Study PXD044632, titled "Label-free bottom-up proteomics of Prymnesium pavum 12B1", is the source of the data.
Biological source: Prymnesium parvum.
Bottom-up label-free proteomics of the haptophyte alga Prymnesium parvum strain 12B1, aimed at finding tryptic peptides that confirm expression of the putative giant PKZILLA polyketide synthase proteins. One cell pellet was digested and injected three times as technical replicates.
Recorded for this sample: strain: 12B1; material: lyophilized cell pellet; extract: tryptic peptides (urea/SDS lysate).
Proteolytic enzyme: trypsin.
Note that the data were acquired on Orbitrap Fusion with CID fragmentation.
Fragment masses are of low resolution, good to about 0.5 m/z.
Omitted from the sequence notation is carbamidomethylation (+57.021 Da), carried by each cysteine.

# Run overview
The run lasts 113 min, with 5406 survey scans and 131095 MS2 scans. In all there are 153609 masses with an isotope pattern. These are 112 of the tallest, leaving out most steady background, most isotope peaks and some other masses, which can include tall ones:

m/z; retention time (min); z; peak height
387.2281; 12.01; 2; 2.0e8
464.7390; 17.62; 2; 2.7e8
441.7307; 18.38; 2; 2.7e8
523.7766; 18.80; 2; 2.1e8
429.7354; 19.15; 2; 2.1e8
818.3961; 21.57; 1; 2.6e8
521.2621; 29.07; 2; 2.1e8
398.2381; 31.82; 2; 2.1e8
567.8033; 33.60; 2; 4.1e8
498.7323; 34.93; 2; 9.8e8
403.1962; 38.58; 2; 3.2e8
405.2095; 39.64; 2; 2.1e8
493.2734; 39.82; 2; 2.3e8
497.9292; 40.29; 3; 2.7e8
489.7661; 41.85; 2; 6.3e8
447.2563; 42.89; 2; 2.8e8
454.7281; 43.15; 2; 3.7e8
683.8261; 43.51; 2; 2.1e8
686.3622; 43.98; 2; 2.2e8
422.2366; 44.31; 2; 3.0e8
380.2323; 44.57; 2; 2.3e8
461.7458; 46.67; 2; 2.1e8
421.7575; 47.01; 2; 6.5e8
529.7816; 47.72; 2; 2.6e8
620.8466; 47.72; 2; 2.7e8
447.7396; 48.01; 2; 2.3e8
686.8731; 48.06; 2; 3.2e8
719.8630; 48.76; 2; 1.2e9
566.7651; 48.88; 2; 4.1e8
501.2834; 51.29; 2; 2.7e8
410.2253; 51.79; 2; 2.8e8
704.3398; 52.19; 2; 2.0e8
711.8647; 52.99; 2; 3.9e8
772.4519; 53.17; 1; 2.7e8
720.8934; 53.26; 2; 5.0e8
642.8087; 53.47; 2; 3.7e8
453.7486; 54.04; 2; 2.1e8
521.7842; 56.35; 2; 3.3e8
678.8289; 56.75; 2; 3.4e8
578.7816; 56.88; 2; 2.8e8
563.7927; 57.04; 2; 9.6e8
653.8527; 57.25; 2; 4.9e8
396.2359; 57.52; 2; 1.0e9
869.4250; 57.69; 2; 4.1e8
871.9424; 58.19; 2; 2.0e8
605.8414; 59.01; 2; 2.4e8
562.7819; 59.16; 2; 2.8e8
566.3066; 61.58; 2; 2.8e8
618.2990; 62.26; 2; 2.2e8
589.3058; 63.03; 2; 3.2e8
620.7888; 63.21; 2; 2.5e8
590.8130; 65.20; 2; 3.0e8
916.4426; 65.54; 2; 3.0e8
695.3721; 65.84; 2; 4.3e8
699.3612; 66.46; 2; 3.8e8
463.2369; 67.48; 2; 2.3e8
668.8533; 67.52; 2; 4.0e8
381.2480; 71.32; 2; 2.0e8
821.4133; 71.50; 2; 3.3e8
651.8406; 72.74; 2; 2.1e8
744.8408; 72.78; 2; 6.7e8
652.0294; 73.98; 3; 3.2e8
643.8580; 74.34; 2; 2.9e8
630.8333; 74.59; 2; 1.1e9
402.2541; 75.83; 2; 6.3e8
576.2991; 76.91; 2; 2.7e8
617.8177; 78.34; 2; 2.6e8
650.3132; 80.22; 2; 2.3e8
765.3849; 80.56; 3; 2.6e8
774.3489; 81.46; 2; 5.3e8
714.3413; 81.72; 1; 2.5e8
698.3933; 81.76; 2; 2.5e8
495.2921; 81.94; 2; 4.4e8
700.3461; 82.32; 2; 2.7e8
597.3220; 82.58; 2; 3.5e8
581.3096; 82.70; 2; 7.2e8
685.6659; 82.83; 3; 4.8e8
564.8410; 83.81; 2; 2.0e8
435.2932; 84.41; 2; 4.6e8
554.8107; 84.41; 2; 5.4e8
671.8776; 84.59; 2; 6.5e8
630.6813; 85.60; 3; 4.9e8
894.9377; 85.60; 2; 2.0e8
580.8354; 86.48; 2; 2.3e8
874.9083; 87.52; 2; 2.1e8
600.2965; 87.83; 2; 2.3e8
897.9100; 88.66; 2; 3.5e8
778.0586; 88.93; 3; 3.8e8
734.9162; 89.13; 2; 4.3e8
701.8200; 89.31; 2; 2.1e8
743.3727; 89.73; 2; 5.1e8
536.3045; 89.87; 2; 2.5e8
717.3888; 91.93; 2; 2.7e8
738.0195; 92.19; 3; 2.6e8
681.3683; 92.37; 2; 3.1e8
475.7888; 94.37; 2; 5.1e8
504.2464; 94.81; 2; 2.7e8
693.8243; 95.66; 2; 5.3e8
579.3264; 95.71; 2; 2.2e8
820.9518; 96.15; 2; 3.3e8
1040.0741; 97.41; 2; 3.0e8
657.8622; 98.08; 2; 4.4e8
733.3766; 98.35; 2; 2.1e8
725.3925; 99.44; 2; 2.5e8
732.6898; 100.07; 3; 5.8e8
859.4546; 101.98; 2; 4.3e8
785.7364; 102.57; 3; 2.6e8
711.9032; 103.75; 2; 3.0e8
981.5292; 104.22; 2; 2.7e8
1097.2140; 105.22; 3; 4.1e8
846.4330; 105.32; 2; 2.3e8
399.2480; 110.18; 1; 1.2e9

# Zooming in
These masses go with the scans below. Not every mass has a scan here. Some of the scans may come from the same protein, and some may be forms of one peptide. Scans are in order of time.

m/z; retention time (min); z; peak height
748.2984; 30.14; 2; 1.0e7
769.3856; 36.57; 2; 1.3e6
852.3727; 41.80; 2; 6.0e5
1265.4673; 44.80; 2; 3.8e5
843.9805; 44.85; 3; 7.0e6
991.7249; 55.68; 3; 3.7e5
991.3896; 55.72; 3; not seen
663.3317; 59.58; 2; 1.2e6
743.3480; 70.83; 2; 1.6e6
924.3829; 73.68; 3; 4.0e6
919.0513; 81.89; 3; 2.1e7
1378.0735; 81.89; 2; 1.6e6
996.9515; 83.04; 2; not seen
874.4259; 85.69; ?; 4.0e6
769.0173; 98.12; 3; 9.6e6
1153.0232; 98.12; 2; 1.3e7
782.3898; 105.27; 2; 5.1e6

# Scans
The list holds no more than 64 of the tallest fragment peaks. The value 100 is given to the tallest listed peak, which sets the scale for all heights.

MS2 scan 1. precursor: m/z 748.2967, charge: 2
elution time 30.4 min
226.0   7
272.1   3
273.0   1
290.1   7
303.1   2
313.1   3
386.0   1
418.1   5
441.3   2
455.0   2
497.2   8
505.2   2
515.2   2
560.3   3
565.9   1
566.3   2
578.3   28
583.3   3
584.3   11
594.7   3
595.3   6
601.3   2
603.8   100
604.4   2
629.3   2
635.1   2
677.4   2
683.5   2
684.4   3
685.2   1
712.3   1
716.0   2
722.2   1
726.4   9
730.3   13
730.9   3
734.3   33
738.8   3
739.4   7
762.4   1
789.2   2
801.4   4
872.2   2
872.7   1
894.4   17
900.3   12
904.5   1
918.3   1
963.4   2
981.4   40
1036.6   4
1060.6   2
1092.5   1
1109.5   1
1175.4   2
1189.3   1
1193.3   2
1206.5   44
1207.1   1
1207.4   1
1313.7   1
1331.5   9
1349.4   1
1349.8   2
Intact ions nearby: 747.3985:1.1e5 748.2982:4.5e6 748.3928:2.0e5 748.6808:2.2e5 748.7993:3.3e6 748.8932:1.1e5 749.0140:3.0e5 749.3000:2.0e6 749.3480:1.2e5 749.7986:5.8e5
Proposed peptides:
1. ECPQSCGVCDGVK, 0.99
Peak identities: 272.1 = b2-18 | 290.1 = b2 | 303.1 = y3 | 418.1 = y4 | 497.2 = b4-18 | 515.2 = b4 | 560.3 = y5-18 | 578.3 = y5 | 584.3 = b5-18 | 603.8 = y11(2+) | 677.4 = y6 | 734.3 = y7 | 739.4 = precursor-18(2+) | 801.4 = b7-18 | 894.4 = y8 | 900.3 = b8-18 | 981.4 = y9 | 1175.4 = b10-18 | 1193.3 = b10 | 1206.5 = y11 | 1331.5 = b12-18

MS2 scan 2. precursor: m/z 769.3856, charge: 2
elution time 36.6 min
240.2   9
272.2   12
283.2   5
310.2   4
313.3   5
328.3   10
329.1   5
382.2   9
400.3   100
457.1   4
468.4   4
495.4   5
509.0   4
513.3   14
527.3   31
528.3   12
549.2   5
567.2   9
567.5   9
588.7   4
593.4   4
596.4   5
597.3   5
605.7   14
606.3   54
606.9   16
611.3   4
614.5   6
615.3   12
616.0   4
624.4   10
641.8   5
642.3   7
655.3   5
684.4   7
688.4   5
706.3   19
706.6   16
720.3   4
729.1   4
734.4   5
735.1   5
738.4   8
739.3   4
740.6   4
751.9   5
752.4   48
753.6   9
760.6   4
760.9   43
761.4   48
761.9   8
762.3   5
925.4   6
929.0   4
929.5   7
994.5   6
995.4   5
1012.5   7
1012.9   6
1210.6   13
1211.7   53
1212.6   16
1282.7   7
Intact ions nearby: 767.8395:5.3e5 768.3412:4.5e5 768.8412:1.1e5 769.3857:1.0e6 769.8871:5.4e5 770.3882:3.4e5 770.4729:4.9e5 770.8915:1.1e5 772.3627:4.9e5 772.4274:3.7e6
Proposed peptides:
1. QGAAPGQGSGLSPGTPR, 0.85
2. another sequence or form, 0.15
Peak identities: 240.2 = b3-17 | 272.2 = y2 | 310.2 = b4-18 | 328.3 = b4 | 527.3 = y5 | 528.3 = y5 13C | 593.4 = b7-17 | 596.4 = y6-18 | 605.7 = y13(2+) | 614.5 = y6 | 994.5 = b12-17 | 1210.6 = y13

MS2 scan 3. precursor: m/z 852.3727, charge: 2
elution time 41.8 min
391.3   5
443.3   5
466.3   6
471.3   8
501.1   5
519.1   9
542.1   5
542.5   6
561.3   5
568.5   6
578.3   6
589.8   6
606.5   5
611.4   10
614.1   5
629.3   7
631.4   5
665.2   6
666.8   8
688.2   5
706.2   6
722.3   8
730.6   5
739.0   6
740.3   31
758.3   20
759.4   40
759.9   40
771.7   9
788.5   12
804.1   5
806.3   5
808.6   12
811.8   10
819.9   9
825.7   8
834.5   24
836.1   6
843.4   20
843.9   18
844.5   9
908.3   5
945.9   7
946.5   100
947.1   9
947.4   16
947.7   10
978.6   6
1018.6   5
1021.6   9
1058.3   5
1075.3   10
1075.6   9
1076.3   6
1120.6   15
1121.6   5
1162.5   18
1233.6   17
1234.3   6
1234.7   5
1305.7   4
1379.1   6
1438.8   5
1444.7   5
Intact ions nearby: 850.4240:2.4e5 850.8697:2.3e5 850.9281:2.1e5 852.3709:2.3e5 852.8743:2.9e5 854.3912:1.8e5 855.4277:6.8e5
Proposed peptides:
1. PAACAASEPGCLQTDR, 0.90
Peak identities: 391.3 = y3 | 443.3 = a5 | 471.3 = b5 | 519.1 = y4 | 542.1 = b6 | 611.4 = b7-18 | 629.3 = b7 | 740.3 = b8-18 | 758.3 = b8 | 759.4 = y14-18(2+) | 843.4 = precursor-18(2+) | 946.5 = y8 | 1075.6 = y9 | 1162.5 = y10 | 1233.6 = y11

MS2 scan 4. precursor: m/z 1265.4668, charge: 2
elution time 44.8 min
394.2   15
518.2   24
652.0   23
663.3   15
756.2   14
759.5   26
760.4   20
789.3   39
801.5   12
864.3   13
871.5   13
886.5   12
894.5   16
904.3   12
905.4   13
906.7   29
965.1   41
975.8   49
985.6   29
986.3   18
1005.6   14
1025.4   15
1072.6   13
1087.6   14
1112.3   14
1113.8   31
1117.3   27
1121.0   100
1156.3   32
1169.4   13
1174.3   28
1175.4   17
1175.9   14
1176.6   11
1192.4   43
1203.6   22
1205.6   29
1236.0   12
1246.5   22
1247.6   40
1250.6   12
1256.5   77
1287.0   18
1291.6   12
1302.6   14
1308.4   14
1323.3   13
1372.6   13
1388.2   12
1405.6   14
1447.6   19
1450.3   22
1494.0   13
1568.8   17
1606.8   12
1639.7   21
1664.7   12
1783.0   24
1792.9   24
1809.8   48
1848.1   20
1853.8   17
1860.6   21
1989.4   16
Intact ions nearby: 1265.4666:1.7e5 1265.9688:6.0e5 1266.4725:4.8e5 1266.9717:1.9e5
Proposed peptides:
1. ECPSSCGLCSTVCQDHEESCK, 0.99
Peak identities: 394.2 = y3 | 789.3 = y6 | 904.3 = y7 | 905.4 = y15(2+) | 985.6 = y16(2+) | 1072.6 = y18(2+) | 1121.0 = y19(2+) | 1192.4 = y9 | 1256.5 = precursor-18(2+) | 1291.6 = y10 | 1639.7 = y13 | 1809.8 = y15 | 1860.6 = b16-18

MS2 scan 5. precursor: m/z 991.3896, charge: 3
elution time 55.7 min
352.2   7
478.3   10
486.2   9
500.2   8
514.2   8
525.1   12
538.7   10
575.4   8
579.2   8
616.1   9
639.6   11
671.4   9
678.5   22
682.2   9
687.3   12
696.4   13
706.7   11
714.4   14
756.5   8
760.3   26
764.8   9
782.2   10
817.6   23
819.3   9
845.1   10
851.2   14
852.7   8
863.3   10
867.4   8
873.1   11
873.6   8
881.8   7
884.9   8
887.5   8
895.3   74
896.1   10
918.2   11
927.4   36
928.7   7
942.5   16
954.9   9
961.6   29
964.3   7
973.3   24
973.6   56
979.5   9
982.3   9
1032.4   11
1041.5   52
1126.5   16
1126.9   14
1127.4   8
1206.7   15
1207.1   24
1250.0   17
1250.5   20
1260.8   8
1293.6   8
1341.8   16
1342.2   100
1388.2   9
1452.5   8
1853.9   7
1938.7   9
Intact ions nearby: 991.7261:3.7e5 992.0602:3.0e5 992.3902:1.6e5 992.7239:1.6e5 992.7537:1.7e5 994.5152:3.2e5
Compared with scan 4, this peptide measures about 442.23 Da heavier. Moved by the same mass, divided by the ion's charge: that scan's y15(2+) to 1126.5 (y19(2+) here), y16(2+) to 1206.7 (y20(2+) here), y18(2+) to 1293.6 (y22(2+) here), y19(2+) to 1342.2 (y23(2+) here).
Proposed peptides:
1. ECPSSCGLCSTVCQDHEESCKGWAK, 0.90
Peak identities: 760.3 = b7-18 | 819.3 = y7-17 | 867.4 = y14(2+) | 895.3 = y23(3+) | 918.2 = y15(2+) | 961.6 = y16(2+) | 1032.4 = y17-18(2+) | 1041.5 = y17(2+) | 1126.5 = y19(2+) | 1206.7 = y20(2+) | 1250.5 = y21(2+) | 1293.6 = y22(2+) | 1342.2 = y23(2+)

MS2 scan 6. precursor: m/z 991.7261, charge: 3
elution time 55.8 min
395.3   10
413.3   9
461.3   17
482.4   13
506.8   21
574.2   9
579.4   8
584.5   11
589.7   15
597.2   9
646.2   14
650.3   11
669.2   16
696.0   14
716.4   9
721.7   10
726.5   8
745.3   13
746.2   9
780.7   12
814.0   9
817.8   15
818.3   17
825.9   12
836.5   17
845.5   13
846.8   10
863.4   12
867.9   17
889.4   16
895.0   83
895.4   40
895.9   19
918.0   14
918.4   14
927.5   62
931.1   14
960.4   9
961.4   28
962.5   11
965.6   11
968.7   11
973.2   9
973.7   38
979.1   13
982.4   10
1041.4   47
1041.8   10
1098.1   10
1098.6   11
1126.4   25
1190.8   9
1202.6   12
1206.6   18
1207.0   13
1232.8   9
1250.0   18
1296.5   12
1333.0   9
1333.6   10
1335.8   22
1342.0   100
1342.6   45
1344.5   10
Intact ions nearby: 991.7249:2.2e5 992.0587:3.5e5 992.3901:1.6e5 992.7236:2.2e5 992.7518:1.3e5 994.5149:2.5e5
Proposed peptides:
1. ECPSSCGLCSTVCQDHEESCKGWAK isolated at M+1, 0.99
Peak identities: 461.3 = y4 | 814.0 = b14(2+) | 817.8 = y13(2+) | 836.5 = y7 | 895.0 = y23(3+) | 918.0 = y15(2+) | 931.1 = b16-18(2+) | 961.4 = y16(2+) | 965.6 = y8 | 1041.4 = y17(2+) | 1098.1 = y18(2+) | 1126.4 = y19(2+) | 1206.6 = y20(2+) | 1250.0 = y21(2+) | 1342.0 = y23(2+)

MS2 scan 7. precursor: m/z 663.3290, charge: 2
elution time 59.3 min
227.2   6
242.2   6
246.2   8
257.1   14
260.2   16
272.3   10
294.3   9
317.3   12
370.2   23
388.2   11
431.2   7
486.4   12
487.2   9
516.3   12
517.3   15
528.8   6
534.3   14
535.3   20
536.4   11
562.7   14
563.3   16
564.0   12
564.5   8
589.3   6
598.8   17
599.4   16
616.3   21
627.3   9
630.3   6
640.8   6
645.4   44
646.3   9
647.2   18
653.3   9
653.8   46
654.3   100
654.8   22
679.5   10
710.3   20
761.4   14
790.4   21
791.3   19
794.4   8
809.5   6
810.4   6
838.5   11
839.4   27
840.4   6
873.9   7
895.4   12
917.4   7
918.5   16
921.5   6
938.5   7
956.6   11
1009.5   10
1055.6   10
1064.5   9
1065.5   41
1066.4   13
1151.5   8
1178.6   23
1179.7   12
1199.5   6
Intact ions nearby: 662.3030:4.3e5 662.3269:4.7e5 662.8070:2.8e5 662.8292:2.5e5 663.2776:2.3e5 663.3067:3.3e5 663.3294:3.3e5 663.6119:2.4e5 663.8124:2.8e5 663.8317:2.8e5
Proposed peptides:
1. GAAAVFVGGGNSYR, 0.98
Peak identities: 370.2 = b5 | 517.3 = b6 | 564.0 = y11(2+) | 616.3 = b7 | 653.3 = y6 | 654.3 = precursor-18(2+) | 710.3 = y7 | 809.5 = y8 | 938.5 = y9-18 | 956.6 = y9 | 1055.6 = y10 | 1151.5 = b13

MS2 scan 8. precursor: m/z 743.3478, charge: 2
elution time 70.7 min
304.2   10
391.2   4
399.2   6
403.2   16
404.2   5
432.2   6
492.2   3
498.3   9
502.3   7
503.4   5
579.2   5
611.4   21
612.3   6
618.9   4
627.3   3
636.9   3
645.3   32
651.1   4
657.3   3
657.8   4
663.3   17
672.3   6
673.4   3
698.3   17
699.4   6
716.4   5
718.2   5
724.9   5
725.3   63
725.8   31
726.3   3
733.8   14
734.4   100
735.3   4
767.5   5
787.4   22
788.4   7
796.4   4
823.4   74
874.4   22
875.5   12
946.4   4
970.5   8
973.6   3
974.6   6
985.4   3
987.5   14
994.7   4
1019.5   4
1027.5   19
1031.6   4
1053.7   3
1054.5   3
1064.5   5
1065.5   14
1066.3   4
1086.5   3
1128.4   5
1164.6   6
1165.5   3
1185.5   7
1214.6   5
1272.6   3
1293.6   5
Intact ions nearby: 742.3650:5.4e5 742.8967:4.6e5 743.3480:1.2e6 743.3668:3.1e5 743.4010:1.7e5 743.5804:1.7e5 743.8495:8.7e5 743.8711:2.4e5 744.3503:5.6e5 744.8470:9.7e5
Proposed peptides:
1. AAASGTGFPFSTSER, 0.99
Peak identities: 304.2 = y2 | 391.2 = y3 | 403.2 = y7-18(2+) | 492.2 = y4 | 498.3 = b7-18 | 579.2 = y5 | 636.9 = y12(2+) | 645.3 = b8-18 | 663.3 = b8 | 672.3 = y13(2+) | 726.3 = y6 | 734.4 = precursor-18(2+) | 823.4 = y7 | 970.5 = y8 | 1027.5 = y9 | 1164.6 = b13-18 | 1165.5 = b13-18 13C | 1185.5 = y11 | 1272.6 = y12 | 1293.6 = b14-18

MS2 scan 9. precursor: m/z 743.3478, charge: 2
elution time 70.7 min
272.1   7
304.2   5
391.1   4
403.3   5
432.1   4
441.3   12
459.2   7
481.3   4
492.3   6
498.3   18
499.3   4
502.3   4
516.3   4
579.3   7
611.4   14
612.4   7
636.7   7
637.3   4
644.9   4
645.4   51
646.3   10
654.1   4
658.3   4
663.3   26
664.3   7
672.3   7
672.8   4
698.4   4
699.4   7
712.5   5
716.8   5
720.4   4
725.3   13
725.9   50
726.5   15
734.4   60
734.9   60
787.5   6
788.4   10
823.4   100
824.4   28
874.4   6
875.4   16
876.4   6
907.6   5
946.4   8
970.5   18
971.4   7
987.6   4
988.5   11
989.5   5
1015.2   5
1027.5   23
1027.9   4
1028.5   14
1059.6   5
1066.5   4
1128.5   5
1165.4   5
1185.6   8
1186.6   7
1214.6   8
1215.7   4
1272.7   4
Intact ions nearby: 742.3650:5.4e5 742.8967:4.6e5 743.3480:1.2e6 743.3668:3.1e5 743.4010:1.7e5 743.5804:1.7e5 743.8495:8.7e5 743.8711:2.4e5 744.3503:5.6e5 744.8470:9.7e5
The same precursor as scan 8 and at about the same time. Shared peaks include that scan's y5, y6, y7, y8, y9, y11, y12 and y13(2+).
Proposed peptides:
1. AAASGTGFPFSTSER, 0.99
Peak identities: 304.2 = y2 | 391.1 = y3 | 441.3 = b6-18 | 459.2 = b6 | 492.3 = y4 | 498.3 = b7-18 | 499.3 = b7-18 13C | 516.3 = b7 | 579.3 = y5 | 645.4 = b8-18 | 646.3 = b8-18 13C | 663.3 = b8 | 664.3 = b8 13C | 672.3 = y13(2+) | 726.5 = y6 | 734.4 = precursor-18(2+) | 823.4 = y7 | 824.4 = y7 13C | 907.6 = b10 | 970.5 = y8 | 971.4 = y8 13C | 1027.5 = y9 | 1128.5 = y10 | 1185.6 = y11 | 1272.7 = y12

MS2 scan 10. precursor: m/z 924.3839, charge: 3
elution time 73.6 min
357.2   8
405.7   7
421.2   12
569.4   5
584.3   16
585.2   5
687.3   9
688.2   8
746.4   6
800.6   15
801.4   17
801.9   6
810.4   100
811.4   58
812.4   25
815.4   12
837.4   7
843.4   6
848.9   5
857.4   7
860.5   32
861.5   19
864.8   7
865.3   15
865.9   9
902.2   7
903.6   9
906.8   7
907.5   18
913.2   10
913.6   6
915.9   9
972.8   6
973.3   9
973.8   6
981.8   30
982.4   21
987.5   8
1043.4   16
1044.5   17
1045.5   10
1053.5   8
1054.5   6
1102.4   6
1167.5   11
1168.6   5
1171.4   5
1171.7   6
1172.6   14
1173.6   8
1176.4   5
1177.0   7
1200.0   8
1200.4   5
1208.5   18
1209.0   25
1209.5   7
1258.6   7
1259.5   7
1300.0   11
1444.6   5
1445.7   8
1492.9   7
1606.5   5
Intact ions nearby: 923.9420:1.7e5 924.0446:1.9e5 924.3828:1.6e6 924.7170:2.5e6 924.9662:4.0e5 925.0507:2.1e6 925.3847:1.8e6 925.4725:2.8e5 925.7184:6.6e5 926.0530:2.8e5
Proposed peptides:
1. DLKPDCAGWGASGECNENPEYM[Oxidation]VR, 0.99
Peak identities: 357.2 = b3 | 405.7 = y6(2+) | 421.2 = y3 | 569.4 = b5 | 584.3 = y4 | 585.2 = y4 13C | 800.6 = y13(2+) | 810.4 = y6 | 811.4 = y6 13C | 857.4 = b8 | 865.3 = y15(2+) | 907.5 = y7-17 | 981.8 = b18(2+) | 1043.4 = b9 | 1053.5 = y8 | 1054.5 = y8 13C | 1102.4 = y19(2+) | 1167.5 = y9 | 1168.6 = y9 13C | 1258.6 = b12 | 1259.5 = b12 13C | 1444.6 = b14

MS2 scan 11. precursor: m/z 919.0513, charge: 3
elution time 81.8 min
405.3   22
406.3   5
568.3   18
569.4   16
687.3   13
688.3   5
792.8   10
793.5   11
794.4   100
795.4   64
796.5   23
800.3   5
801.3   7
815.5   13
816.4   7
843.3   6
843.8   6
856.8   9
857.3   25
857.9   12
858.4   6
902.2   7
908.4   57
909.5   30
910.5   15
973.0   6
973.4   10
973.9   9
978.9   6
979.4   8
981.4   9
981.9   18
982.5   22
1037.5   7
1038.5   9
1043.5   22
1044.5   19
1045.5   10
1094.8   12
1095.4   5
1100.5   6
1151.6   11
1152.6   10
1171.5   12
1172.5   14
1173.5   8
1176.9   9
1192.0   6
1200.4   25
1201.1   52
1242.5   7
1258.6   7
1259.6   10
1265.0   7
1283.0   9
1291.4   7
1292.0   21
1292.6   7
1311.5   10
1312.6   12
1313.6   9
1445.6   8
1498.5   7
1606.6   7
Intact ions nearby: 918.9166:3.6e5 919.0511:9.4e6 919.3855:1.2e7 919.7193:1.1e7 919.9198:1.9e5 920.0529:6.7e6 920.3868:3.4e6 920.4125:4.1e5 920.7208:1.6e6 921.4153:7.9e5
Against scan 10, the neutral mass is about 16.00 Da lighter. Recurring here: scan 10's b9, b12 and b18(2+). Shifted by that mass, divided by the ion's charge: scan 10's y3 to 405.3, y4 to 568.3, y6 to 794.4, y8 to 1037.5, y13(2+) to 792.8.
Proposed peptides:
1. DLKPDCAGWGASGECNENPEYMVR, 0.99
Peak identities: 405.3 = y3 | 406.3 = y3 13C | 568.3 = y4 | 792.8 = y13(2+) | 794.4 = y6 | 795.4 = y6 13C | 800.3 = b7 | 843.3 = y22(3+) | 856.8 = y15(2+) | 908.4 = y7 | 909.5 = y7 13C | 978.9 = y17(2+) | 981.4 = b18(2+) | 1037.5 = y8 | 1043.5 = b9 | 1094.8 = b20(2+) | 1100.5 = b10 | 1151.6 = y9 or y20(2+) | 1171.5 = b11 | 1200.4 = y21(2+) | 1258.6 = b12 | 1311.5 = y10

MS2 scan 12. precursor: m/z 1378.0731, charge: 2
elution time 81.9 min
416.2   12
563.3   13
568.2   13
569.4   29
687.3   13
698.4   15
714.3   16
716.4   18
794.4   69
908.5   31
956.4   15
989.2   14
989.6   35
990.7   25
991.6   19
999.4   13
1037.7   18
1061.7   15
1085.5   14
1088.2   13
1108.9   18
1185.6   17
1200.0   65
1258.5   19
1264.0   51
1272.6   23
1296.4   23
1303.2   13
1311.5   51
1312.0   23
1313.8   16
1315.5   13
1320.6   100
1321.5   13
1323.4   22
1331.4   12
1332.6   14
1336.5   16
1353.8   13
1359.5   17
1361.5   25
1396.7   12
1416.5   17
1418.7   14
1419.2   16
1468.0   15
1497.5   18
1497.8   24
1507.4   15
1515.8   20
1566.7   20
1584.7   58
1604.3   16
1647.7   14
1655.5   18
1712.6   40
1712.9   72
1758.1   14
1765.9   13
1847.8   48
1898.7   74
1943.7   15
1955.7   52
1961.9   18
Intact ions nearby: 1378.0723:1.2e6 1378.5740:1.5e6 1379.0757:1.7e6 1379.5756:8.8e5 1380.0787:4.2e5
The same neutral mass as scan 11, at another charge and at about the same time. The peaks in common include that scan's b12, y4, y6, y7, y8, y10 and y21(2+).
Proposed peptides:
1. DLKPDCAGWGASGECNENPEYMVR, 0.99
Peak identities: 568.2 = y4 | 569.4 = b5 | 794.4 = y6 | 908.5 = y7 | 1037.7 = y8 | 1200.0 = y21(2+) | 1258.5 = b12 | 1264.0 = y22(2+) | 1311.5 = y10 | 1315.5 = b13 | 1320.6 = y23(2+) | 1497.8 = y12 | 1566.7 = y13-18 | 1584.7 = y13 | 1655.5 = y14 | 1712.9 = y15 | 1847.8 = b17 | 1898.7 = y16 | 1943.7 = b18-18 | 1955.7 = y17 | 1961.9 = b18

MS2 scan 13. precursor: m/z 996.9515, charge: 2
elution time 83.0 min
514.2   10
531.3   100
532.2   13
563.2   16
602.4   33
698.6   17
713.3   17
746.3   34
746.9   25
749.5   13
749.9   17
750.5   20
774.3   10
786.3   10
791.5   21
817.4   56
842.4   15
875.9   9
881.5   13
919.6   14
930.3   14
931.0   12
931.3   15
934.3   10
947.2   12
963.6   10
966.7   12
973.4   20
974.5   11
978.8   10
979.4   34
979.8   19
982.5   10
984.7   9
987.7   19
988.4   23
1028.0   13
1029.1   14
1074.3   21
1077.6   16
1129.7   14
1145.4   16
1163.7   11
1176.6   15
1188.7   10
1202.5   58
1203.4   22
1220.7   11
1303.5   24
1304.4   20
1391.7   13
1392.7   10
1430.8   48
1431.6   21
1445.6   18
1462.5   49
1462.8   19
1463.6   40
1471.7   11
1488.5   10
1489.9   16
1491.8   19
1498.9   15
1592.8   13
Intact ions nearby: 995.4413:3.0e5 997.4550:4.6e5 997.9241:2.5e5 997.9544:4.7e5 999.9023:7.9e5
Proposed peptides:
1. IECCPGAQFLGSAAPVCR, 0.90
Peak identities: 531.3 = y4 | 532.2 = y4 13C | 563.2 = b4 | 602.4 = y5 | 817.4 = y8 | 875.9 = y16(2+) | 1077.6 = y10 | 1176.6 = b10 | 1391.7 = b13 | 1392.7 = b13 13C | 1430.8 = y14 | 1445.6 = b14-17 | 1462.5 = b14

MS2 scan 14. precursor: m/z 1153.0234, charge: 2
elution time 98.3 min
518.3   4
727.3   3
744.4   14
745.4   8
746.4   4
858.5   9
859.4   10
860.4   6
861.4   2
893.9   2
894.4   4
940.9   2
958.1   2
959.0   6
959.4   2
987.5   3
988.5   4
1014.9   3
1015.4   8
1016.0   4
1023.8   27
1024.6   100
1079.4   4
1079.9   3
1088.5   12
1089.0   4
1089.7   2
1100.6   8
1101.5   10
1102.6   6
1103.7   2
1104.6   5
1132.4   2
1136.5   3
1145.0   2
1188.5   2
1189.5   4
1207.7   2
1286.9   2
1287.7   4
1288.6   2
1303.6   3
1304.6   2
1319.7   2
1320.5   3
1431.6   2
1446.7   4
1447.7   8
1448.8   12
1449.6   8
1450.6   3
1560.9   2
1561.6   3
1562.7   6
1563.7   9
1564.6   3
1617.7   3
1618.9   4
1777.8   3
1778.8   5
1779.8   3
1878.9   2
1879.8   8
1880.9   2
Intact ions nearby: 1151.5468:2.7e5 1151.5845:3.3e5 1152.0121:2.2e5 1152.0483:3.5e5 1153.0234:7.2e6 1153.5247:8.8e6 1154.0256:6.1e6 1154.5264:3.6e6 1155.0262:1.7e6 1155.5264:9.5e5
Proposed peptides:
1. VCPATCGICSVLENPEKEEL, 0.99
Peak identities: 518.3 = y4 | 727.3 = y6-17 | 744.4 = y6 | 745.4 = y6 13C | 858.5 = y7 | 859.4 = b8 | 860.4 = b8 13C | 987.5 = y8 | 1023.8 = y18(2+) | 1088.5 = b10-18 | 1100.6 = y9 | 1188.5 = b11-17 | 1446.7 = y12 | 1447.7 = b13 | 1561.6 = b14

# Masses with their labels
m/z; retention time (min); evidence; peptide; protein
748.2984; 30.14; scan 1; ECPQSCGVCDGVK; ShKT domain-containing protein (A0AB34JKS4)
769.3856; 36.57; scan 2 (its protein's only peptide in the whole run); QGAAPGQGSGLSPGTPR; Uncharacterized protein (A0AB34IJ79) (rests on one peptide)
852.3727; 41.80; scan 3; PAACAASEPGCLQTDR; Uncharacterized protein (A0AB34IZP8)
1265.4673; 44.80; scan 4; ECPSSCGLCSTVCQDHEESCK; ShKT domain-containing protein (A0AB34JKS4)
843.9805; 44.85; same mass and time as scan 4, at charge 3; ECPSSCGLCSTVCQDHEESCK; ShKT domain-containing protein (A0AB34JKS4)
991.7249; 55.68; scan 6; ECPSSCGLCSTVCQDHEESCKGWAK isolated at M+1; ShKT domain-containing protein (A0AB34JKS4)
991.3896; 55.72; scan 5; ECPSSCGLCSTVCQDHEESCKGWAK; ShKT domain-containing protein (A0AB34JKS4)
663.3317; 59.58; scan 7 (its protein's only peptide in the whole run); GAAAVFVGGGNSYR; Dipeptidase E (A0AB34JUX0) (rests on one peptide)
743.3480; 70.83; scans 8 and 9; AAASGTGFPFSTSER; Uncharacterized protein (A0AB34IZP8)
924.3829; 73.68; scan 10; DLKPDCAGWGASGECNENPEYM[Oxidation]VR; ShKT domain-containing protein (A0AB34JKS4)
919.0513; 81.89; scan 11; DLKPDCAGWGASGECNENPEYMVR; ShKT domain-containing protein (A0AB34JKS4)
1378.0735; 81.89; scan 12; DLKPDCAGWGASGECNENPEYMVR; ShKT domain-containing protein (A0AB34JKS4)
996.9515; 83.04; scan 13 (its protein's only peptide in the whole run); IECCPGAQFLGSAAPVCR; NADP-dependent oxidoreductase domain-containing protein (A0AB34IVQ2) (rests on one peptide)
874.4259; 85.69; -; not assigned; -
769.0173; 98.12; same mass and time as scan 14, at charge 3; VCPATCGICSVLENPEKEEL; ShKT domain-containing protein (A0AB34JKS4)
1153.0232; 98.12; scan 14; VCPATCGICSVLENPEKEEL; ShKT domain-containing protein (A0AB34JKS4)
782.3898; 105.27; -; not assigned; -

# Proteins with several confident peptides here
- Scans 1, 4, 5, 6, 10, 11, 12 and 14: 5 peptides of ShKT domain-containing protein (AB1Y20_021175, A0AB34JKS4). These scans cover residues 102-125, 164-176, 204-228 and 242-261 of its 261 residues.
- Scans 3, 8 and 9: 2 peptides of Uncharacterized protein (AB1Y20_006898, A0AB34IZP8). These scans cover residues 348-363 and 461-475 of its 518 residues.